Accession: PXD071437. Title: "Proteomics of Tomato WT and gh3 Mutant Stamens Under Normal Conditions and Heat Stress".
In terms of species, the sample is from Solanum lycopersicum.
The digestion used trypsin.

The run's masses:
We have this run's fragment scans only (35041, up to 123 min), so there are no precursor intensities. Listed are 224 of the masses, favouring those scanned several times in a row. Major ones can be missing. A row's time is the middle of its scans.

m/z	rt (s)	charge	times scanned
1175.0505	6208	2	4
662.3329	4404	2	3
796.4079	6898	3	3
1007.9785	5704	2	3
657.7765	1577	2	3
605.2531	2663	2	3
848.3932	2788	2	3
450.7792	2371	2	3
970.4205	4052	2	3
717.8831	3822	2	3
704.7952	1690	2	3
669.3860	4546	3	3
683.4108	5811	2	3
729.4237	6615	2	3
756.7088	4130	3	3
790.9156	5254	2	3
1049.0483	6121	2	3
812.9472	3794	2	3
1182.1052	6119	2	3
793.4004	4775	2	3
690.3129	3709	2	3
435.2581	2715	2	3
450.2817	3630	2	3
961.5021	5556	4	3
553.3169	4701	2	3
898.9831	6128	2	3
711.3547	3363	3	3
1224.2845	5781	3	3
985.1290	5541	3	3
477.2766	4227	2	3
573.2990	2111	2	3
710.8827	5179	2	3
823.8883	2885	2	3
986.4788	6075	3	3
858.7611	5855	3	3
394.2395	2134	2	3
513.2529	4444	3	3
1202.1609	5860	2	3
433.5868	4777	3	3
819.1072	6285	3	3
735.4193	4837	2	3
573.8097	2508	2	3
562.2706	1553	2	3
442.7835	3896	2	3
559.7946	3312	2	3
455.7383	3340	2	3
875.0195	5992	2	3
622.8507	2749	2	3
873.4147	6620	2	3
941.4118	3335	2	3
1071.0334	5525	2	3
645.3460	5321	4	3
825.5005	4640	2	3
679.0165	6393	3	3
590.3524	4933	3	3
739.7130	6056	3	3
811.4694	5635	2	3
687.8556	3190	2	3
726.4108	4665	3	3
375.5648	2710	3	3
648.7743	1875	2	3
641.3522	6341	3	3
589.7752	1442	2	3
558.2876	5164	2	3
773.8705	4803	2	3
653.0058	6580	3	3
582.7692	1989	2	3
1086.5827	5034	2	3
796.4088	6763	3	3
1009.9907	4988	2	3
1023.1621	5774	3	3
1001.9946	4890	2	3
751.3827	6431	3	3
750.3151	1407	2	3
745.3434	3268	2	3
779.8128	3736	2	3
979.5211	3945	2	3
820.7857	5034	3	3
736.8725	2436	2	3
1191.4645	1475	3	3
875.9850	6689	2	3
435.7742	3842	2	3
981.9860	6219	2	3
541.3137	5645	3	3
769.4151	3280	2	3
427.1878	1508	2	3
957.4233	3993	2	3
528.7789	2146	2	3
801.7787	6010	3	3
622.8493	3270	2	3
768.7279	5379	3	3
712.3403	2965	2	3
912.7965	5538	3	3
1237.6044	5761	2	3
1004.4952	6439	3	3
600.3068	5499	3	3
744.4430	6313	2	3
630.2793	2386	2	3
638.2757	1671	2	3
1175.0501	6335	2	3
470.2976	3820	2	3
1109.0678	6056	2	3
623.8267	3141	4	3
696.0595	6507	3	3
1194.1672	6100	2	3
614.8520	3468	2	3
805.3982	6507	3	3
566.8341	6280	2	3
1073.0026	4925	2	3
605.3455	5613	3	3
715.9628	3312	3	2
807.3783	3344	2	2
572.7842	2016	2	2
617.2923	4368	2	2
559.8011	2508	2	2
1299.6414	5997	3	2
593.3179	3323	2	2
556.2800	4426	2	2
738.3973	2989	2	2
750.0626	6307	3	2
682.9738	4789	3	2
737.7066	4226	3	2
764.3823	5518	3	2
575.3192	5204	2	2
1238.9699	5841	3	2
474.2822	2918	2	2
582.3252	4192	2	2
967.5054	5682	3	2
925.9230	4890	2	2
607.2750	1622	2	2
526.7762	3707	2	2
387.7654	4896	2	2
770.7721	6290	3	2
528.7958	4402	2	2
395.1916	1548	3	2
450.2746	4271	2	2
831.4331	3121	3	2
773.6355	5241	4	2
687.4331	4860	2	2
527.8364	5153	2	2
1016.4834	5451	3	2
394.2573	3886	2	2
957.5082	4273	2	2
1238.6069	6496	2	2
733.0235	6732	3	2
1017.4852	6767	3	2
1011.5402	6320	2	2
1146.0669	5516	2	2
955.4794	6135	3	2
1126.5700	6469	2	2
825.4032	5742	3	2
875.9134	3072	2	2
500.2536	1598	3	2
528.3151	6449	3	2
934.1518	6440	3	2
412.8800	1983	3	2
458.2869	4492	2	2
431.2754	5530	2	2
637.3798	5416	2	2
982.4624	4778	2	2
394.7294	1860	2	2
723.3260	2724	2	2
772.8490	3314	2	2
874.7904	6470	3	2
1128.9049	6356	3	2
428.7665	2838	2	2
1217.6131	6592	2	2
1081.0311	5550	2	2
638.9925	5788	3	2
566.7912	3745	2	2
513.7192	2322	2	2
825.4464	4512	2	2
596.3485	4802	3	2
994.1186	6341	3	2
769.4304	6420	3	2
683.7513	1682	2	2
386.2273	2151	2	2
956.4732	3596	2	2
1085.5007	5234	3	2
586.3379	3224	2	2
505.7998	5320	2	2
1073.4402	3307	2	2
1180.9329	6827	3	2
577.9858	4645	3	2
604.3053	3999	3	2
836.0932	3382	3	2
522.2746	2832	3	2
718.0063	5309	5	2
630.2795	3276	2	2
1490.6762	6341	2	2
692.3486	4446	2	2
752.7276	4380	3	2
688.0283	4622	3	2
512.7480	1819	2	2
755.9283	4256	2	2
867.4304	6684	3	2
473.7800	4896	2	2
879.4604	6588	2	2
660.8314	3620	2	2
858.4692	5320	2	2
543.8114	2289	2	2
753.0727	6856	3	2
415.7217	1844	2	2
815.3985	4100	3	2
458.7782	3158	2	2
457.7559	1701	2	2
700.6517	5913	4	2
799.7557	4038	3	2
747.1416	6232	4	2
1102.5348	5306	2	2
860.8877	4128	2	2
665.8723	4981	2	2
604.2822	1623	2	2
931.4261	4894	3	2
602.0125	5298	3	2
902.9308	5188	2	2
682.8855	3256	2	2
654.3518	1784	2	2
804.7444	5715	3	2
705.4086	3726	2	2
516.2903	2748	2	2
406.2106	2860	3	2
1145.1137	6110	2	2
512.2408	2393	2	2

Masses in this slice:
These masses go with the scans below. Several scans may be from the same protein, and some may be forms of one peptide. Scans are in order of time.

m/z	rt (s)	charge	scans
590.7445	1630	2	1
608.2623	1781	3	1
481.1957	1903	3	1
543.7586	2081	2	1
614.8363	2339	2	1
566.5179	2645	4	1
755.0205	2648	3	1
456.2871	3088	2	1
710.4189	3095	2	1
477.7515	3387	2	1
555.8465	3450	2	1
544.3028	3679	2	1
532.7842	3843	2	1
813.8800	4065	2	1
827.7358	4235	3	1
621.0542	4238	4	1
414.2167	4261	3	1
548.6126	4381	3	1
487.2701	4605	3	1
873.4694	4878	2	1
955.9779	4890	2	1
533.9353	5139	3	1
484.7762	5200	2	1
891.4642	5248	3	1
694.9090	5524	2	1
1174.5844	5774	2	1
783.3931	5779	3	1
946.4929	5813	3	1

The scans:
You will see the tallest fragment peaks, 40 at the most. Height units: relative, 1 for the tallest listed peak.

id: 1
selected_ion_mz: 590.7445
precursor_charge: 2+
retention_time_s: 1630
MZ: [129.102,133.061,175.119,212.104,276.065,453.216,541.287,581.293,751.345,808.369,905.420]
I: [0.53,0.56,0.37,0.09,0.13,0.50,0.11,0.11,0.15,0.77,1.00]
Putative peptide: DC[Carbamidomethyl]PGGGGSNFGR
Reliability: 90%
Protein: Uncharacterized protein (A0A3Q7FU76)
Fragment ions:
905.42 → y10
808.37 → y9
453.22 → y10 2+
175.12 → y1
751.35 → y8
276.07 → b2
212.10 → internal PGG

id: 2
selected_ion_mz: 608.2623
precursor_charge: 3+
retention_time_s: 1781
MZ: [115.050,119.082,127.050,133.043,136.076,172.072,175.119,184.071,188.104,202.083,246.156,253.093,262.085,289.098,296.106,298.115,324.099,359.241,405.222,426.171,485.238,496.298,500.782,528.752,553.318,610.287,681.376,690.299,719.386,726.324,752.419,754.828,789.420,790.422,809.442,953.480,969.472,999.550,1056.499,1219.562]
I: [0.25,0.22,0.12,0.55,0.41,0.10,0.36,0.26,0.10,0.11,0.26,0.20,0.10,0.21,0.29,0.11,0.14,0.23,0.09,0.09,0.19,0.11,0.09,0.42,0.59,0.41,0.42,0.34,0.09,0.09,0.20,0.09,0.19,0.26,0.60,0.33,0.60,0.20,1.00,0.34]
Putative peptide: GGGGSGAC[Carbamidomethyl]YSC[Carbamidomethyl]GAQGHLAR
Reliability: 99%
Protein: Uncharacterized protein (A0A3Q7FU76)
Fragment ions:
1056.50 → y10
969.47 → y9
809.44 → y8
553.32 → y5
133.04 → imm. C(cam)
681.38 → y6
528.75 → y10 2+
610.29 → y11 2+
136.08 → imm. Y
175.12 → y1
1219.56 → y11
690.30 → y12 2+
296.11 → internal C[Carbamidomethyl]Y-CO
184.07 → internal GGS-H2O
246.16 → y2
115.05 → b2
359.24 → y3
289.10 → internal GAC[Carbamidomethyl]
752.42 → y7
485.24 → y9 2+
324.10 → internal C[Carbamidomethyl]Y
202.08 → internal GGS
496.30 → y4
298.12 → b5-H2O
172.07 → b3
426.17 → b7-H2O
405.22 → y8 2+

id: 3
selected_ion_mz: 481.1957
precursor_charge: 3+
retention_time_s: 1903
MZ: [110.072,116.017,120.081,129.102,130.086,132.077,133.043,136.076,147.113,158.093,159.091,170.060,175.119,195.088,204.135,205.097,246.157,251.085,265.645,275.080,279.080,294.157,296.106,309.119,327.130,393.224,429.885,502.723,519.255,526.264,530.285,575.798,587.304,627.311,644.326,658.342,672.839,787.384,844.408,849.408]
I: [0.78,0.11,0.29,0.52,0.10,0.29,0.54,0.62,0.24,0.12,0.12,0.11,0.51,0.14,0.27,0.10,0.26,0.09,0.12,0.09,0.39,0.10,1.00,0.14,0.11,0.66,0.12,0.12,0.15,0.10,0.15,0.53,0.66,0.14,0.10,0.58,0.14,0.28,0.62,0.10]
Putative peptide: C[Carbamidomethyl]YNC[Carbamidomethyl]GEAGHFAR
Reliability: 99%
Protein: Uncharacterized protein (A0A3Q7FU76)
Fragment ions:
296.11 → a2
110.07 → imm. H
393.22 → y3
587.30 → y5
844.41 → y8
136.08 → imm. Y
658.34 → y6
133.04 → a1
175.12 → y1
120.08 → imm. F
787.38 → y7
246.16 → y2
530.29 → y4
195.09 → internal GH
265.65 → y4 2+
502.72 → y9 2+
158.09 → y1-NH3
294.16 → y5 2+
275.08 → internal NC[Carbamidomethyl]

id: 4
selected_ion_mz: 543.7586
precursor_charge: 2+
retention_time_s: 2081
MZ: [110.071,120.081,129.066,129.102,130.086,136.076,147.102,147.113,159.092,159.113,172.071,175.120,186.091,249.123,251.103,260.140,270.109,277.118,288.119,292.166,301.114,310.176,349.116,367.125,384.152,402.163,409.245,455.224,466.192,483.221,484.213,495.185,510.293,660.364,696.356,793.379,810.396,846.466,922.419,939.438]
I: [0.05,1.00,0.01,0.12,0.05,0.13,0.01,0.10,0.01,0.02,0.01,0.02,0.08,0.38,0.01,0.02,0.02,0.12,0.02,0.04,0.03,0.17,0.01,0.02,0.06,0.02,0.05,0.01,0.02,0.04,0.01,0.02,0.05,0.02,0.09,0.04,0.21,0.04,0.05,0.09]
Putative peptide: FENGETVYK
Reliability: 99%
Protein: Phytocyanin domain-containing protein (K4CXC6)
Fragment ions:
120.08 → imm. F
249.12 → a2
810.40 → y7
310.18 → y2
136.08 → imm. Y
129.10 → y1-H2O
277.12 → b2
147.11 → y1
696.36 → y6
939.44 → y8
130.09 → y1-NH3
409.25 → y3
510.29 → y4
922.42 → y8-NH3
793.38 → y7-NH3
292.17 → y2-H2O
301.11 → internal ENG
402.16 → internal NGET
270.11 → internal GET-H2O
288.12 → internal GET
172.07 → internal NG

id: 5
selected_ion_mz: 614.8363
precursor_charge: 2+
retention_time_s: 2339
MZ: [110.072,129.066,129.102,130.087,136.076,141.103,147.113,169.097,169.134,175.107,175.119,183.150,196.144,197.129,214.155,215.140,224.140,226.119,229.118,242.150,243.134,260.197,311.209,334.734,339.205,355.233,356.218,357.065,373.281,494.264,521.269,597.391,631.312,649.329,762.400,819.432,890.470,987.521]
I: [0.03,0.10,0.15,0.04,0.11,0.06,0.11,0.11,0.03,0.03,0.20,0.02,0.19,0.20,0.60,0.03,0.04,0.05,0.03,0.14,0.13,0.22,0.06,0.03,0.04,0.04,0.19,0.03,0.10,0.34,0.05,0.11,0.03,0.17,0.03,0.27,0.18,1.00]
Putative peptide: QIPAGIQSTASR
Reliability: 99%
Protein: Protein SPIRAL1-like 1 (LOC101265332, A0A3Q7GCB8)
Fragment ions:
987.52 → y10
214.16 → a2
494.26 → y10 2+
819.43 → y8
175.12 → y1
890.47 → y9
649.33 → y6
242.15 → b2
169.10 → internal PA
129.07 → internal AG
311.21 → a3
141.10 → internal PA-CO
226.12 → internal PAG
521.27 → y5
224.14 → b2-H2O
339.21 → b3
631.31 → y6-H2O

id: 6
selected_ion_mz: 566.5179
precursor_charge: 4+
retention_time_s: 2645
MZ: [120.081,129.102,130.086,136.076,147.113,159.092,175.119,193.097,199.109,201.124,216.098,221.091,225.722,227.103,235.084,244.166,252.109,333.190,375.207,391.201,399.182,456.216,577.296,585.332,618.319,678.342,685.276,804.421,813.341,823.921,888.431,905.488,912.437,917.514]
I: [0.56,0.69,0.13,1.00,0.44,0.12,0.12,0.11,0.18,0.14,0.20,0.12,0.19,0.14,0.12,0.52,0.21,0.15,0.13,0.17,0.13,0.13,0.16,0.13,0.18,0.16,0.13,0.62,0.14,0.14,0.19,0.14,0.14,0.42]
Putative peptide: NHFGGDGQNTGNFITDRPSTK
Reliability: 90%
Protein: Protein SPIRAL1-like 1 (LOC101265332, A0A3Q7GCB8)
Fragment ions:
129.10 → y1-H2O
804.42 → y7
120.08 → imm. F
147.11 → y1
917.51 → y8
252.11 → b2
618.32 → y11 2+
813.34 → b8
130.09 → y1-NH3
685.28 → b7
399.18 → b3
375.21 → internal NFI
235.08 → b2-NH3
159.09 → y3-H2O 2+

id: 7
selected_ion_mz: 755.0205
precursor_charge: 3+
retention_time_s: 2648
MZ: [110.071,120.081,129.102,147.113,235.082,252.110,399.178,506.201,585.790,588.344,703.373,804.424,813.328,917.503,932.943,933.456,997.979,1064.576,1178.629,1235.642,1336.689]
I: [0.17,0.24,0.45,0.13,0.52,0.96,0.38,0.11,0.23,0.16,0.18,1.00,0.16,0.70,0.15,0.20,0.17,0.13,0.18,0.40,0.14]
The same neutral mass as scan 6, in a different charge state and at about the same time. The peaks in common include scan 6's b2, b3, b8, y1, y7 and y8.
Putative peptide: NHFGGDGQNTGNFITDRPSTK
Reliability: 99%
Protein: Protein SPIRAL1-like 1 (LOC101265332, A0A3Q7GCB8)
Fragment ions:
804.42 → y7
252.11 → b2
917.50 → y8
235.08 → b2-NH3
129.10 → y1-H2O
1235.64 → y11
399.18 → b3
120.08 → imm. F
703.37 → y6
1178.63 → y10
110.07 → imm. H
813.33 → b8
588.34 → y5
932.94 → y18 2+
1336.69 → y12
1064.58 → y9
147.11 → y1
506.20 → b10-NH3 2+

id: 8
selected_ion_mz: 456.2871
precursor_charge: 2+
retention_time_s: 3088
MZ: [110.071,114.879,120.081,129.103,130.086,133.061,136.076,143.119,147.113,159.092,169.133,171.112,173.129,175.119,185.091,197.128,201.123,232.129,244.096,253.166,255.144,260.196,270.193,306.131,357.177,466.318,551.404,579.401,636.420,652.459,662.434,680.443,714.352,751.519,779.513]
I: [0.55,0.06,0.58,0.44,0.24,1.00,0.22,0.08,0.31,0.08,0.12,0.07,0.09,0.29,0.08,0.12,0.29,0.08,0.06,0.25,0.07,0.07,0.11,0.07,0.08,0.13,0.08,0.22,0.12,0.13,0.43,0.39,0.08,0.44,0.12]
Putative peptide: unknown

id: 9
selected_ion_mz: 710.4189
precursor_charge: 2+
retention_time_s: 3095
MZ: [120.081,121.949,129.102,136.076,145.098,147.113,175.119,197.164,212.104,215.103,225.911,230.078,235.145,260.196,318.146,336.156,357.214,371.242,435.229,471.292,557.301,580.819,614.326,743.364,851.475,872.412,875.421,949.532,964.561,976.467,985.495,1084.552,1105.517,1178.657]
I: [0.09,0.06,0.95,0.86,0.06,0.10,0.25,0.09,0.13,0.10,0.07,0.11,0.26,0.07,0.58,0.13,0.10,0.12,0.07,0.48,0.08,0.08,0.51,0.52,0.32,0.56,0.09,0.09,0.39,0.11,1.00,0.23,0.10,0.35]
Putative peptide: KLDVLAATHPNLK
Reliability: 99%
Protein: NADH-cytochrome b5 reductase (A0A3Q7HB75)
Fragment ions:
129.10 → y1-H2O
471.29 → y4
964.56 → y9
1178.66 → y11
851.48 → y8
147.11 → y1
357.21 → b3
949.53 → b9
580.82 → b11 2+
260.20 → y2

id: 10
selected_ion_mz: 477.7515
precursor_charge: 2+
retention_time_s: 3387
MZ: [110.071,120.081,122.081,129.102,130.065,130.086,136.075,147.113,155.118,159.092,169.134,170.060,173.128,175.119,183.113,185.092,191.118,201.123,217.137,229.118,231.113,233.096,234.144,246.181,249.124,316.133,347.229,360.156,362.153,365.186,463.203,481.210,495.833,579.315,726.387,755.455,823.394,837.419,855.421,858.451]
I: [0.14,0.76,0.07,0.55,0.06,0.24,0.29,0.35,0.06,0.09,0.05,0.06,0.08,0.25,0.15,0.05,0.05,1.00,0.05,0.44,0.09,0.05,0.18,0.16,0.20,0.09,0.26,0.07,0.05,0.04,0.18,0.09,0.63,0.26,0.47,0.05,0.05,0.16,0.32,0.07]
Putative peptide: VEFTMTVK
Reliability: 99%
Protein: Uncharacterized protein (A0A3Q7FU76)
Fragment ions:
201.12 → a2
120.08 → imm. F
129.10 → y1-H2O
726.39 → y6
229.12 → b2
147.11 → y1
855.42 → y7
579.32 → y5
347.23 → y3
130.09 → y1-NH3
249.12 → internal FT
246.18 → y2
837.42 → y7-H2O
481.21 → internal FTMT
231.11 → internal FT-H2O
233.10 → internal TM

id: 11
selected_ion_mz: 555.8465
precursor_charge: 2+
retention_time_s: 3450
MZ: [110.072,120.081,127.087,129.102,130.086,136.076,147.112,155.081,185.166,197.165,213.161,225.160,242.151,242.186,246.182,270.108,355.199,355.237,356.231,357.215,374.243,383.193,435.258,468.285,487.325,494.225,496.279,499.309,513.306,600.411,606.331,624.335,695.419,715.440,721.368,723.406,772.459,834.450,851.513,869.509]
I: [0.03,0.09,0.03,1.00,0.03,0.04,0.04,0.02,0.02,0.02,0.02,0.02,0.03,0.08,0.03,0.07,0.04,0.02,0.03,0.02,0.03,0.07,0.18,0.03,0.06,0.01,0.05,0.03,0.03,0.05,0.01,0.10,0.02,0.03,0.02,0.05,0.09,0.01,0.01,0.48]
Putative peptide: LKPGDILQVK
Reliability: 99%
Protein: NADH-cytochrome b5 reductase (A0A3Q7HB75)
Fragment ions:
129.10 → y1-H2O
869.51 → y8
435.26 → y8 2+
624.34 → internal PGDILQ
772.46 → y7
242.19 → b2
383.19 → internal PGDI
270.11 → internal PGD
487.33 → y4
600.41 → y5
496.28 → internal PGDIL
147.11 → y1
374.24 → y3
130.09 → y1-NH3
715.44 → y6
356.23 → y3-H2O
499.31 → y9 2+
246.18 → y2
357.22 → y3-NH3
225.16 → b2-NH3
355.24 → internal ILQ
851.51 → y8-H2O

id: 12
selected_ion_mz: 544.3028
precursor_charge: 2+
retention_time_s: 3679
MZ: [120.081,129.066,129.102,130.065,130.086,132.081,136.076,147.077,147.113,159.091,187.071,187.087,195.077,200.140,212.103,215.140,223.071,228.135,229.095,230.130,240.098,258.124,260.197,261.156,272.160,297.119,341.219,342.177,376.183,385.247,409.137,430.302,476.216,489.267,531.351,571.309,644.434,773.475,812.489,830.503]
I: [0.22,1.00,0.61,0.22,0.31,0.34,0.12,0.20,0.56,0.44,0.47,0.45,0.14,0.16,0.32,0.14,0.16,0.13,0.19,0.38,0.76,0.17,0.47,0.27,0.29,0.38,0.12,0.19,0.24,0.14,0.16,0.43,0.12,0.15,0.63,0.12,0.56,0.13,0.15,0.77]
Putative peptide: EQGELTGLLK
Reliability: 99%
Protein: NADH-cytochrome b5 reductase (A0A3Q7HB75)
Fragment ions:
830.50 → y8
240.10 → b2-H2O
531.35 → y5
129.10 → y1-H2O
147.11 → y1
644.43 → y6
260.20 → y2
187.07 → internal GE
430.30 → y4
297.12 → b3-H2O
130.09 → y1-NH3
272.16 → internal LTG
812.49 → y8-H2O
215.14 → internal LT
385.25 → internal LTGL
773.48 → y7

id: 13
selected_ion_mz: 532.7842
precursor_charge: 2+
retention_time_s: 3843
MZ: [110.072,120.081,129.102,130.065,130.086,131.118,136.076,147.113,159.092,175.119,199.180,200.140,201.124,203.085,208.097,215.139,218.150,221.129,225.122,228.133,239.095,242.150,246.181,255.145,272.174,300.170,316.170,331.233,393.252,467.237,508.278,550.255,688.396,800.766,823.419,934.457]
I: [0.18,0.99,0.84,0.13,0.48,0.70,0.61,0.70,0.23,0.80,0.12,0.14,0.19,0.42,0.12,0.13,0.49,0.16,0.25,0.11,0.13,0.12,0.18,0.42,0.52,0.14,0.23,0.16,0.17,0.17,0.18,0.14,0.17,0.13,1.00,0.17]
Putative peptide: LQSLDDFVK
Reliability: 95%
Protein: Tubulin--tyrosine ligase-like protein 12 SET-like domain-containing protein (LOC101252792, A0A3Q7H935)
Fragment ions:
823.42 → y7
120.08 → imm. F
129.10 → y1-H2O
147.11 → y1
130.09 → y1-NH3
225.12 → b2-NH3
508.28 → y4
246.18 → y2
467.24 → y8-H2O 2+
934.46 → y8-NH3
393.25 → y3
242.15 → b2

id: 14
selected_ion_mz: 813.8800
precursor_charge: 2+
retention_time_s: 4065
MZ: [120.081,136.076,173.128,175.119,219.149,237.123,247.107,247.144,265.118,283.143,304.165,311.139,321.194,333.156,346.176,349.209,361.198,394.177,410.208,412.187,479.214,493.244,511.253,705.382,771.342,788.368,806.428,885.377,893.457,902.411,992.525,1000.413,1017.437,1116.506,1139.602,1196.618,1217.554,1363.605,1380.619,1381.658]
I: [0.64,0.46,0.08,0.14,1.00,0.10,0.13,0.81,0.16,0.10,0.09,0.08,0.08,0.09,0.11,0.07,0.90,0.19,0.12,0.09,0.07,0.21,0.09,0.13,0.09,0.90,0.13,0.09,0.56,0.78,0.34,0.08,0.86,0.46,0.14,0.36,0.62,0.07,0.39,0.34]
Putative peptide: VFYTVDNPTNDWR
Reliability: 99%
Protein: NADH-cytochrome b5 reductase (A0A3Q7HB75)
Fragment ions:
219.15 → a2
788.37 → y6
361.20 → y2
1017.44 → y8
247.14 → b2
902.41 → y7
120.08 → imm. F
1217.55 → y10
1116.51 → y9
136.08 → imm. Y
1380.62 → y11
493.24 → b4-H2O
394.18 → internal FYT-H2O
265.12 → internal YT
175.12 → y1
247.11 → internal YT-H2O
410.21 → b3
237.12 → internal YT-CO
283.14 → internal FY-CO
511.25 → b4
771.34 → y6-NH3
885.38 → y7-NH3
412.19 → internal FYT
1000.41 → y8-NH3
311.14 → internal FY
479.21 → internal YTVD
Likely co-fragmented peptide: VFGQGFVSTGGLETTK, charge 2, m/z 814.42; its peaks: b3 304.17, y3 349.21, y7 705.38, y8 806.43, y9 893.46, y10 992.53, y12 1196.62

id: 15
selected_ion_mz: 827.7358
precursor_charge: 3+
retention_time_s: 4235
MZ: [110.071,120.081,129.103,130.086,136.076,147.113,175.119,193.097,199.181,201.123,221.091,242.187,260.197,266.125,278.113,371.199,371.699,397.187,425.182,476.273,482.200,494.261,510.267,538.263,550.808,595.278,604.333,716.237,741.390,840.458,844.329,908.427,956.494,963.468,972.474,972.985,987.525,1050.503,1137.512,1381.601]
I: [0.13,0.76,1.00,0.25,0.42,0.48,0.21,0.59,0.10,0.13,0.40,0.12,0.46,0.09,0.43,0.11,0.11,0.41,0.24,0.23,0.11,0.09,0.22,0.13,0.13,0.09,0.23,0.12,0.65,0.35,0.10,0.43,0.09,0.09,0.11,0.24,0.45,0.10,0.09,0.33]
Putative peptide: GYGFIKPDDGSEDLFVHQSEIK
Reliability: 99%
Protein: Uncharacterized protein (A0A3Q7FU76)
Fragment ions:
129.10 → y1-H2O
120.08 → imm. F
741.39 → y6
193.10 → a2
147.11 → y1
260.20 → y2
987.53 → y8
278.11 → b3
908.43 → y16 2+
136.08 → imm. Y
397.19 → a4
221.09 → b2
840.46 → y7
1381.60 → b13
130.09 → y1-NH3
425.18 → b4
476.27 → y4
604.33 → y5
510.27 → a5
110.07 → imm. H
538.26 → b5
550.81 → y9 2+
242.19 → y2-H2O
482.20 → internal HQSE
371.20 → y6 2+
972.47 → y17 2+
1050.50 → b10
266.13 → internal HQ
494.26 → y8 2+
963.47 → y17-H2O 2+
1137.51 → b11

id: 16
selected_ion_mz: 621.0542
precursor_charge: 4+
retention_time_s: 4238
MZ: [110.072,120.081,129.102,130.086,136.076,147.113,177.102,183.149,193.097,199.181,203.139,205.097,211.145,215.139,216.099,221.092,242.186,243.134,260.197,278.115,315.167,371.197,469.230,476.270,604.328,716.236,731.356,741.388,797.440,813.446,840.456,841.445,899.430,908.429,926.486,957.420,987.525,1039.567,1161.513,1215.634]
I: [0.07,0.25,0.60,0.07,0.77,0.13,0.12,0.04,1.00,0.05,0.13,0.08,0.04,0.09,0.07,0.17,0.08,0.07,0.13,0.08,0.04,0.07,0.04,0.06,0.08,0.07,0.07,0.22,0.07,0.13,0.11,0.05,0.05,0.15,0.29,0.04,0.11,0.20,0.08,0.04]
The same neutral mass as scan 15, in a different charge state and at about the same time. The peaks in common include that scan's y2, y4, y5, y6, y6 2+, y7, y8 and y16 2+.
Putative peptide: GYGFIKPDDGSEDLFVHQSEIK
Reliability: 99%
Protein: Uncharacterized protein (A0A3Q7FU76)
Fragment ions:
193.10 → a2
136.08 → imm. Y
129.10 → y1-H2O
120.08 → imm. F
741.39 → y6
221.09 → b2
908.43 → y16 2+
260.20 → y2
147.11 → y1
177.10 → internal GF-CO
987.53 → y8
840.46 → y7
215.14 → internal EI-CO
242.19 → y2-H2O
604.33 → y5
278.12 → b3
205.10 → internal GF
130.09 → y1-NH3
371.20 → y6 2+
216.10 → internal QS
243.13 → internal EI
110.07 → imm. H
476.27 → y4
1215.63 → y10

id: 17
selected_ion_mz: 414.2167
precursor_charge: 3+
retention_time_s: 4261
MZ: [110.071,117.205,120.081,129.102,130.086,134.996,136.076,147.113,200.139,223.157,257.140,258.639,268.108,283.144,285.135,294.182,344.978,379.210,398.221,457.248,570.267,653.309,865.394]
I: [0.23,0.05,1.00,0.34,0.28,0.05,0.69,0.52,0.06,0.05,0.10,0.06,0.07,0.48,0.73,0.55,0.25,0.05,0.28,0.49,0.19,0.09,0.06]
Putative peptide: FHIGDTLYFK
Reliability: 99%
Protein: Phytocyanin domain-containing protein (K4CXC6)
Fragment ions:
120.08 → imm. F
285.14 → b2
136.08 → imm. Y
294.18 → y2
147.11 → y1
457.25 → y3
129.10 → y1-H2O
130.09 → y1-NH3
398.22 → b3
110.07 → imm. H
570.27 → b5
257.14 → a2
653.31 → b6-H2O

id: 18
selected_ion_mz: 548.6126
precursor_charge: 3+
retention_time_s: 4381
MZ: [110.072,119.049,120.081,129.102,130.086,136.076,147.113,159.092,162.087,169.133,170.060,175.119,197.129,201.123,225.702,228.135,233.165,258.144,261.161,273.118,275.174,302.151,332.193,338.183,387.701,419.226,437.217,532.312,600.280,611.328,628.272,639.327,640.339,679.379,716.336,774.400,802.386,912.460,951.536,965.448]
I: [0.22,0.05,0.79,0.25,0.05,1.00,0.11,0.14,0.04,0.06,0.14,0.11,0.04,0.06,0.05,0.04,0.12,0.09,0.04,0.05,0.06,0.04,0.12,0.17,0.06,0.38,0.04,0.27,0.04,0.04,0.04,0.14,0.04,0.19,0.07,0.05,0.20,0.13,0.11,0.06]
Putative peptide: ISHPGFYYFISGQK
Reliability: 99%
Protein: Phytocyanin domain-containing protein (K4CXC6)
Fragment ions:
136.08 → imm. Y
120.08 → imm. F
419.23 → y4
532.31 → y5
129.10 → y1-H2O
110.07 → imm. H
802.39 → b7
679.38 → y6
338.18 → b3
639.33 → b6
332.19 → y3
233.17 → internal FI-CO
147.11 → y1
258.14 → y2-NH3
275.17 → y2
965.45 → b8
201.12 → b2
273.12 → internal SGQ
130.09 → y1-NH3
774.40 → a7
302.15 → internal PGF
261.16 → internal FI
611.33 → a6

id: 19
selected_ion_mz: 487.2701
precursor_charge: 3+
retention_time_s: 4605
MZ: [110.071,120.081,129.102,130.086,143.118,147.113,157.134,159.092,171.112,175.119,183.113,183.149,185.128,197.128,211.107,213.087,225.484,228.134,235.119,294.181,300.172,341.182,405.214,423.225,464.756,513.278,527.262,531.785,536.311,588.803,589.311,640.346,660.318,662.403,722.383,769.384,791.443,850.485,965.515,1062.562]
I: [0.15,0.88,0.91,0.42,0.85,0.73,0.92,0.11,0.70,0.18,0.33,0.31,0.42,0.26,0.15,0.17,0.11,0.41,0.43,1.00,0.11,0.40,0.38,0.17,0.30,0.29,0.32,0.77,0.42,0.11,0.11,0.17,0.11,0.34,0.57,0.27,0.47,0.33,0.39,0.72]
Putative peptide: VALNPDKWIEFK
Reliability: 99%
Protein: NADH-cytochrome b5 reductase (A0A3Q7HB75)
Fragment ions:
294.18 → y2
157.13 → internal AL-CO
129.10 → y1-H2O
120.08 → imm. F
143.12 → a2
531.79 → y8 2+
147.11 → y1
1062.56 → y8
171.11 → b2
722.38 → y5
536.31 → y4
130.09 → y1-NH3
185.13 → internal AL
228.13 → internal LN
341.18 → internal PDK
965.52 → y7
405.21 → y3-H2O
850.49 → y6
527.26 → internal PDKW
769.38 → internal PDKWIE
423.23 → y3
213.09 → internal PD
640.35 → internal PDKWI
588.80 → y9 2+
300.17 → internal WI
159.09 → imm. W

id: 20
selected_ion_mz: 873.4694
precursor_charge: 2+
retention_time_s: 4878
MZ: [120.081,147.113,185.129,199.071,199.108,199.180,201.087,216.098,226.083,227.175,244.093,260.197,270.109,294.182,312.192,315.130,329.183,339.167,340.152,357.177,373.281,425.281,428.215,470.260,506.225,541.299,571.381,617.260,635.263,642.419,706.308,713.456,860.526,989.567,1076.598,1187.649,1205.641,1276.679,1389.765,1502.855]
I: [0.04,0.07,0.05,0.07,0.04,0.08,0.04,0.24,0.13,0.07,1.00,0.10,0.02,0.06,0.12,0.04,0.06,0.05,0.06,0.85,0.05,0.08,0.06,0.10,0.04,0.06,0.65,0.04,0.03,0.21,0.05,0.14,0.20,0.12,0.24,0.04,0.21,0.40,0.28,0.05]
Putative peptide: [Acetyl]-NSILNEQTLTDKLSK
Reliability: 70%
Protein: CID domain-containing protein (LOC101245837, A0A3Q7G5F4), if the peptide is right
Fragment ions:
244.09 → b2
357.18 → b3
1276.68 → y11
1389.77 → y12
216.10 → a2
226.08 → b2-H2O
470.26 → b4
199.18 → internal IL-CO
147.11 → y1
227.18 → internal IL
329.18 → a3
340.15 → b3-NH3
1502.86 → y13
339.17 → b3-H2O

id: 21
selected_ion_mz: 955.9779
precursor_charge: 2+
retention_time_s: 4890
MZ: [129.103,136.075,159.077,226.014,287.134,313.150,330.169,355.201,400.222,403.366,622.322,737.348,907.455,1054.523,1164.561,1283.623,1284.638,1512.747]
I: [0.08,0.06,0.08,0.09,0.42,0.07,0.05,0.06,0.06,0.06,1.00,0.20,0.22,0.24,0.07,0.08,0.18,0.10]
Putative peptide: TGQIDLTQFGIDPSQYK
Reliability: 99%
Protein: Uncharacterized protein (LOC101258384, A0A3Q7H5X8)
Fragment ions:
622.32 → y5
287.13 → b3
1054.52 → y9
907.46 → y8
737.35 → y6
1283.62 → y11
129.10 → y1-H2O
159.08 → b2
313.15 → internal PSQ
1164.56 → y10-H2O
400.22 → b4
136.08 → imm. Y
330.17 → internal DLT

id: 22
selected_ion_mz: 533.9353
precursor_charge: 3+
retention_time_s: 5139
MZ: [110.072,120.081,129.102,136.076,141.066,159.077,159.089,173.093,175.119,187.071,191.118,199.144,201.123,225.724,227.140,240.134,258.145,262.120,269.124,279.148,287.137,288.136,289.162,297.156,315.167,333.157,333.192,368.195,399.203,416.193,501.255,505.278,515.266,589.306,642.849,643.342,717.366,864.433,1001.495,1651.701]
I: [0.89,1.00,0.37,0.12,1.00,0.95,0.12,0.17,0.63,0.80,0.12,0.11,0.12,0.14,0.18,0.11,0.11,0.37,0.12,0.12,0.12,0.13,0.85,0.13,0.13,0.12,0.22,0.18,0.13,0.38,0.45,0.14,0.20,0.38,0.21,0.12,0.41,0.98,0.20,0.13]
Putative peptide: GEEGLLHFQWLDR
Reliability: 99%
Protein: Uncharacterized protein (LOC101258384, A0A3Q7H5X8)
Fragment ions:
120.08 → imm. F
864.43 → y6
159.08 → a2
110.07 → imm. H
187.07 → b2
175.12 → y1
501.26 → y7 2+
717.37 → y5
589.31 → y4
642.85 → y10 2+
1001.50 → y7
159.09 → imm. W

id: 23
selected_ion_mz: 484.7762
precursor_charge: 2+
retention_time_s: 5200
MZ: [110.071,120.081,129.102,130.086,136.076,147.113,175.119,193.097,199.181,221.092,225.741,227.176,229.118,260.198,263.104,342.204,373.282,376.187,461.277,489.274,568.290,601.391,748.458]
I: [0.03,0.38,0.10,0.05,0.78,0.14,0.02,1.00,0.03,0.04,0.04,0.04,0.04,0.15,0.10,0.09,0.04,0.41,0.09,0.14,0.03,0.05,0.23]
Putative peptide: GYFDLLIK
Reliability: 99%
Protein: NADH-cytochrome b5 reductase (A0A3Q7HB75)
Fragment ions:
193.10 → a2
136.08 → imm. Y
376.19 → internal FDL
120.08 → imm. F
748.46 → y6
260.20 → y2
489.27 → internal FDLL
147.11 → y1
263.10 → internal FD
129.10 → y1-H2O
342.20 → internal DLL
601.39 → y5
130.09 → y1-NH3
221.09 → b2
229.12 → internal DL
227.18 → internal LL
373.28 → y3
199.18 → internal LL-CO

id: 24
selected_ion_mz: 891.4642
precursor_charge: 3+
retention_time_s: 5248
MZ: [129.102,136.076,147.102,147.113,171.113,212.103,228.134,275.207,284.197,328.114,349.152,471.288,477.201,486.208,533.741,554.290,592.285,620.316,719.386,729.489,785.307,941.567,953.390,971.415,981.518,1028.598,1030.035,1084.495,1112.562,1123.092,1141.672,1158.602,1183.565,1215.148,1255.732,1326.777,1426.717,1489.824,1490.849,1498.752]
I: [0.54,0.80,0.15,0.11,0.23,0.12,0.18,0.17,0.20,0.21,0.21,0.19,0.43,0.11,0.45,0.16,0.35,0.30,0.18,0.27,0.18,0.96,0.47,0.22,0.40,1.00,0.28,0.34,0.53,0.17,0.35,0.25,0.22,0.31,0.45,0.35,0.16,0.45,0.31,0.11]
Putative peptide: NPDDNTQVSLVYANLSPDDILLKK
Reliability: 95%
Protein: NADH-cytochrome b5 reductase (A0A3Q7HB75)
Fragment ions:
1028.60 → y9
941.57 → y8
136.08 → imm. Y
129.10 → y1-H2O
953.39 → b9-H2O
1255.73 → y11
1489.82 → y13
1326.78 → y12
1141.67 → y10
1084.50 → b10
729.49 → y6
971.42 → b9
1183.57 → b11
328.11 → internal PDD
349.15 → internal YAN
471.29 → y8 2+
228.13 → internal QV
785.31 → b7
275.21 → y2
212.10 → b2
147.11 → y1

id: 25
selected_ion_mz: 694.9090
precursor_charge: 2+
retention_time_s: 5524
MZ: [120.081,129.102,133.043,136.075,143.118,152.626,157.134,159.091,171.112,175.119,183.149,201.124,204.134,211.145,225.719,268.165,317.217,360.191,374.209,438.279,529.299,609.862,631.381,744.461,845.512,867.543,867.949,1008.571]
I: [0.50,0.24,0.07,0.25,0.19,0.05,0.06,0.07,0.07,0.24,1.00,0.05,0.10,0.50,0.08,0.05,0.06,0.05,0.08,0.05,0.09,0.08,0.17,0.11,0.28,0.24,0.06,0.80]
Putative peptide: GIPIYTISQVLGK
Reliability: 99%
Protein: PDZ domain-containing protein (LOC101257915, A0A3Q7FAG8)
Fragment ions:
1008.57 → y9
845.51 → y8
136.08 → imm. Y
129.10 → y1-H2O
143.12 → a2
631.38 → y6
744.46 → y7
204.13 → y2
609.86 → y11 2+
374.21 → internal PIY
171.11 → b2
317.22 → y3
268.17 → b3

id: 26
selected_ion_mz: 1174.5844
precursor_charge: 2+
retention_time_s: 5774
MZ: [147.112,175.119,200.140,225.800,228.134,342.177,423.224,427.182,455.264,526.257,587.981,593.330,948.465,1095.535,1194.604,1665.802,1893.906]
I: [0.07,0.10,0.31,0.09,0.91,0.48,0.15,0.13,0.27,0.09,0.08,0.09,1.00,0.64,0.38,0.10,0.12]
Putative peptide: NLNIVEDDQIVFPEEAVFEK
Reliability: 99%
Protein: Uncharacterized protein (LOC101258384, A0A3Q7H5X8)
Fragment ions:
948.47 → y8
228.13 → b2
1095.54 → y9
342.18 → b3
1194.60 → y10
200.14 → a2
455.26 → b4
423.22 → y3
427.18 → internal PEEA
1893.91 → y16
1665.80 → y14
593.33 → y5
147.11 → y1

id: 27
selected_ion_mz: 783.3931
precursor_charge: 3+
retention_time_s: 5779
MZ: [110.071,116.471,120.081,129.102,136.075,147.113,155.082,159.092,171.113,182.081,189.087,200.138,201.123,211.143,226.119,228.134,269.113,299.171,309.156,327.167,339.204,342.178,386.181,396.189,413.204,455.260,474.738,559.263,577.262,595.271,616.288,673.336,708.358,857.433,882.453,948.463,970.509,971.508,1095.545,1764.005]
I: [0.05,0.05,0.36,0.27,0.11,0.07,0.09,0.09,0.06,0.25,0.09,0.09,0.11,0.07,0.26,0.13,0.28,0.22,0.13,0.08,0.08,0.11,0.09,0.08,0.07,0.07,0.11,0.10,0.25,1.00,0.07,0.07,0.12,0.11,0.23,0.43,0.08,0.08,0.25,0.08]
Same neutral mass as scan 26, at another charge and at about the same time. Recurring here: that scan's b2, b3, b4, y1, y8 and y9.
Putative peptide: NLNIVEDDQIVFPEEAVFEK
Reliability: 90%
Protein: Uncharacterized protein (LOC101258384, A0A3Q7H5X8)
Fragment ions:
948.46 → y8
120.08 → imm. F
129.10 → y1-H2O
1095.55 → y9
228.13 → b2
342.18 → b3
474.74 → y8 2+
200.14 → a2
147.11 → y1
455.26 → b4

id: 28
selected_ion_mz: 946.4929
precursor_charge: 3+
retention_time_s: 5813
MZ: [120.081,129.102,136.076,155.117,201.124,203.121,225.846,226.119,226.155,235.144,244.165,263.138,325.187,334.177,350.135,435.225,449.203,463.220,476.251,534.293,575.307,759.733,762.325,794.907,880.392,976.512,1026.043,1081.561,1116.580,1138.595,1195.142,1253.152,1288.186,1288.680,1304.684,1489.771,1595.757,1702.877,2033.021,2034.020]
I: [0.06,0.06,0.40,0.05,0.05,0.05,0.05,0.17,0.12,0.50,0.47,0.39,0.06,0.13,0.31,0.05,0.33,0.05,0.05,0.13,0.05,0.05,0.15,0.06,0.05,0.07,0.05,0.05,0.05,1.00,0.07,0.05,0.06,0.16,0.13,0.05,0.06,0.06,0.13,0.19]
Putative peptide: VYADIPQVEEYLTRPEFVITTEPK
Reliability: 90%
Protein: Tubulin--tyrosine ligase-like protein 12 SET-like domain-containing protein (LOC101252792, A0A3Q7H935)
Fragment ions:
1138.60 → y19 2+
235.14 → a2
244.17 → y2
136.08 → imm. Y
263.14 → b2
449.20 → b4
350.14 → internal YAD
2034.02 → b17-NH3
226.12 → internal PQ
1288.68 → y22 2+ M+1
2033.02 → b17-H2O
334.18 → b3
226.16 → y2-H2O
976.51 → y16 2+
1195.14 → y20 2+
120.08 → imm. F
1288.19 → y22 2+
129.10 → y1-H2O
325.19 → internal PQV
1026.04 → y17 2+
463.22 → internal YADI
575.31 → y5
1081.56 → y18-NH3 2+

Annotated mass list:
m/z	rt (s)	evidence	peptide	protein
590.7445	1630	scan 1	DC[Carbamidomethyl]PGGGGSNFGR	Uncharacterized protein (A0A3Q7FU76)
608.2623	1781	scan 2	GGGGSGAC[Carbamidomethyl]YSC[Carbamidomethyl]GAQGHLAR	Uncharacterized protein (A0A3Q7FU76)
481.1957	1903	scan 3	C[Carbamidomethyl]YNC[Carbamidomethyl]GEAGHFAR	Uncharacterized protein (A0A3Q7FU76)
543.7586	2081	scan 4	FENGETVYK	Phytocyanin domain-containing protein (K4CXC6)
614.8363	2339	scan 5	QIPAGIQSTASR	Protein SPIRAL1-like 1 (A0A3Q7GCB8)
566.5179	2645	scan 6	NHFGGDGQNTGNFITDRPSTK	Protein SPIRAL1-like 1 (A0A3Q7GCB8)
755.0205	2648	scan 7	NHFGGDGQNTGNFITDRPSTK	Protein SPIRAL1-like 1 (A0A3Q7GCB8)
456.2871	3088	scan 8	unknown	-
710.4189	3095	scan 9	KLDVLAATHPNLK	NADH-cytochrome b5 reductase (A0A3Q7HB75)
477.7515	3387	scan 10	VEFTMTVK	Uncharacterized protein (A0A3Q7FU76)
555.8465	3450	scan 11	LKPGDILQVK	NADH-cytochrome b5 reductase (A0A3Q7HB75)
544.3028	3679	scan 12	EQGELTGLLK	NADH-cytochrome b5 reductase (A0A3Q7HB75)
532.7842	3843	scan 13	LQSLDDFVK	Tubulin--tyrosine ligase-like protein 12 SET-like domain-containing protein (A0A3Q7H935)
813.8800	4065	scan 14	VFYTVDNPTNDWR	NADH-cytochrome b5 reductase (A0A3Q7HB75)
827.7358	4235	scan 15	GYGFIKPDDGSEDLFVHQSEIK	Uncharacterized protein (A0A3Q7FU76)
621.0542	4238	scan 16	GYGFIKPDDGSEDLFVHQSEIK	Uncharacterized protein (A0A3Q7FU76)
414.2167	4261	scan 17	FHIGDTLYFK	Phytocyanin domain-containing protein (K4CXC6)
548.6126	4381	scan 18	ISHPGFYYFISGQK	Phytocyanin domain-containing protein (K4CXC6)
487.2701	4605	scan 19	VALNPDKWIEFK	NADH-cytochrome b5 reductase (A0A3Q7HB75)
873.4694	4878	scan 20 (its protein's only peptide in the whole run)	[Acetyl]-NSILNEQTLTDKLSK (uncertain)	CID domain-containing protein (A0A3Q7G5F4), if the peptide is right (rests on one peptide)
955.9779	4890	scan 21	TGQIDLTQFGIDPSQYK	Uncharacterized protein (A0A3Q7H5X8)
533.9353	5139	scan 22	GEEGLLHFQWLDR	Uncharacterized protein (A0A3Q7H5X8)
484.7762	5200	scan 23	GYFDLLIK	NADH-cytochrome b5 reductase (A0A3Q7HB75)
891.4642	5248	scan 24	NPDDNTQVSLVYANLSPDDILLKK	NADH-cytochrome b5 reductase (A0A3Q7HB75)
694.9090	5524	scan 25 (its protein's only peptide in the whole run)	GIPIYTISQVLGK	PDZ domain-containing protein (A0A3Q7FAG8) (rests on one peptide)
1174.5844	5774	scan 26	NLNIVEDDQIVFPEEAVFEK	Uncharacterized protein (A0A3Q7H5X8)
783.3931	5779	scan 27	NLNIVEDDQIVFPEEAVFEK	Uncharacterized protein (A0A3Q7H5X8)
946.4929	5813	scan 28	VYADIPQVEEYLTRPEFVITTEPK	Tubulin--tyrosine ligase-like protein 12 SET-like domain-containing protein (A0A3Q7H935)

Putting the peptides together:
- Scans 1, 2, 3, 10, 15 and 16: 5 peptides of Uncharacterized protein (A0A3Q7FU76). These scans cover residues 13-34, 47-54, 169-199 and 209-220 of its 228 residues.
- Scans 4, 17 and 18: 3 peptides of Phytocyanin domain-containing protein (K4CXC6). These scans cover residues 64-73 and 99-121 of its 201 residues.
- Scans 5, 6 and 7: 2 peptides of Protein SPIRAL1-like 1 (LOC101265332, A0A3Q7GCB8). These scans cover residues 60-92 of its 112 residues.
- Scans 9, 11, 12, 14, 19, 23 and 24: 7 peptides of NADH-cytochrome b5 reductase (A0A3Q7HB75). These scans cover residues 66-77, 140-147, 161-170, 208-257 and 302-311 of its 323 residues.
- Scans 13 and 28: 2 peptides of Tubulin--tyrosine ligase-like protein 12 SET-like domain-containing protein (LOC101252792, A0A3Q7H935). These scans cover residues 4-12 and 530-553 of its 859 residues.
- Scans 21, 22, 26 and 27: 3 peptides of Uncharacterized protein (LOC101258384, A0A3Q7H5X8). These scans cover residues 45-77 and 260-276 of its 321 residues.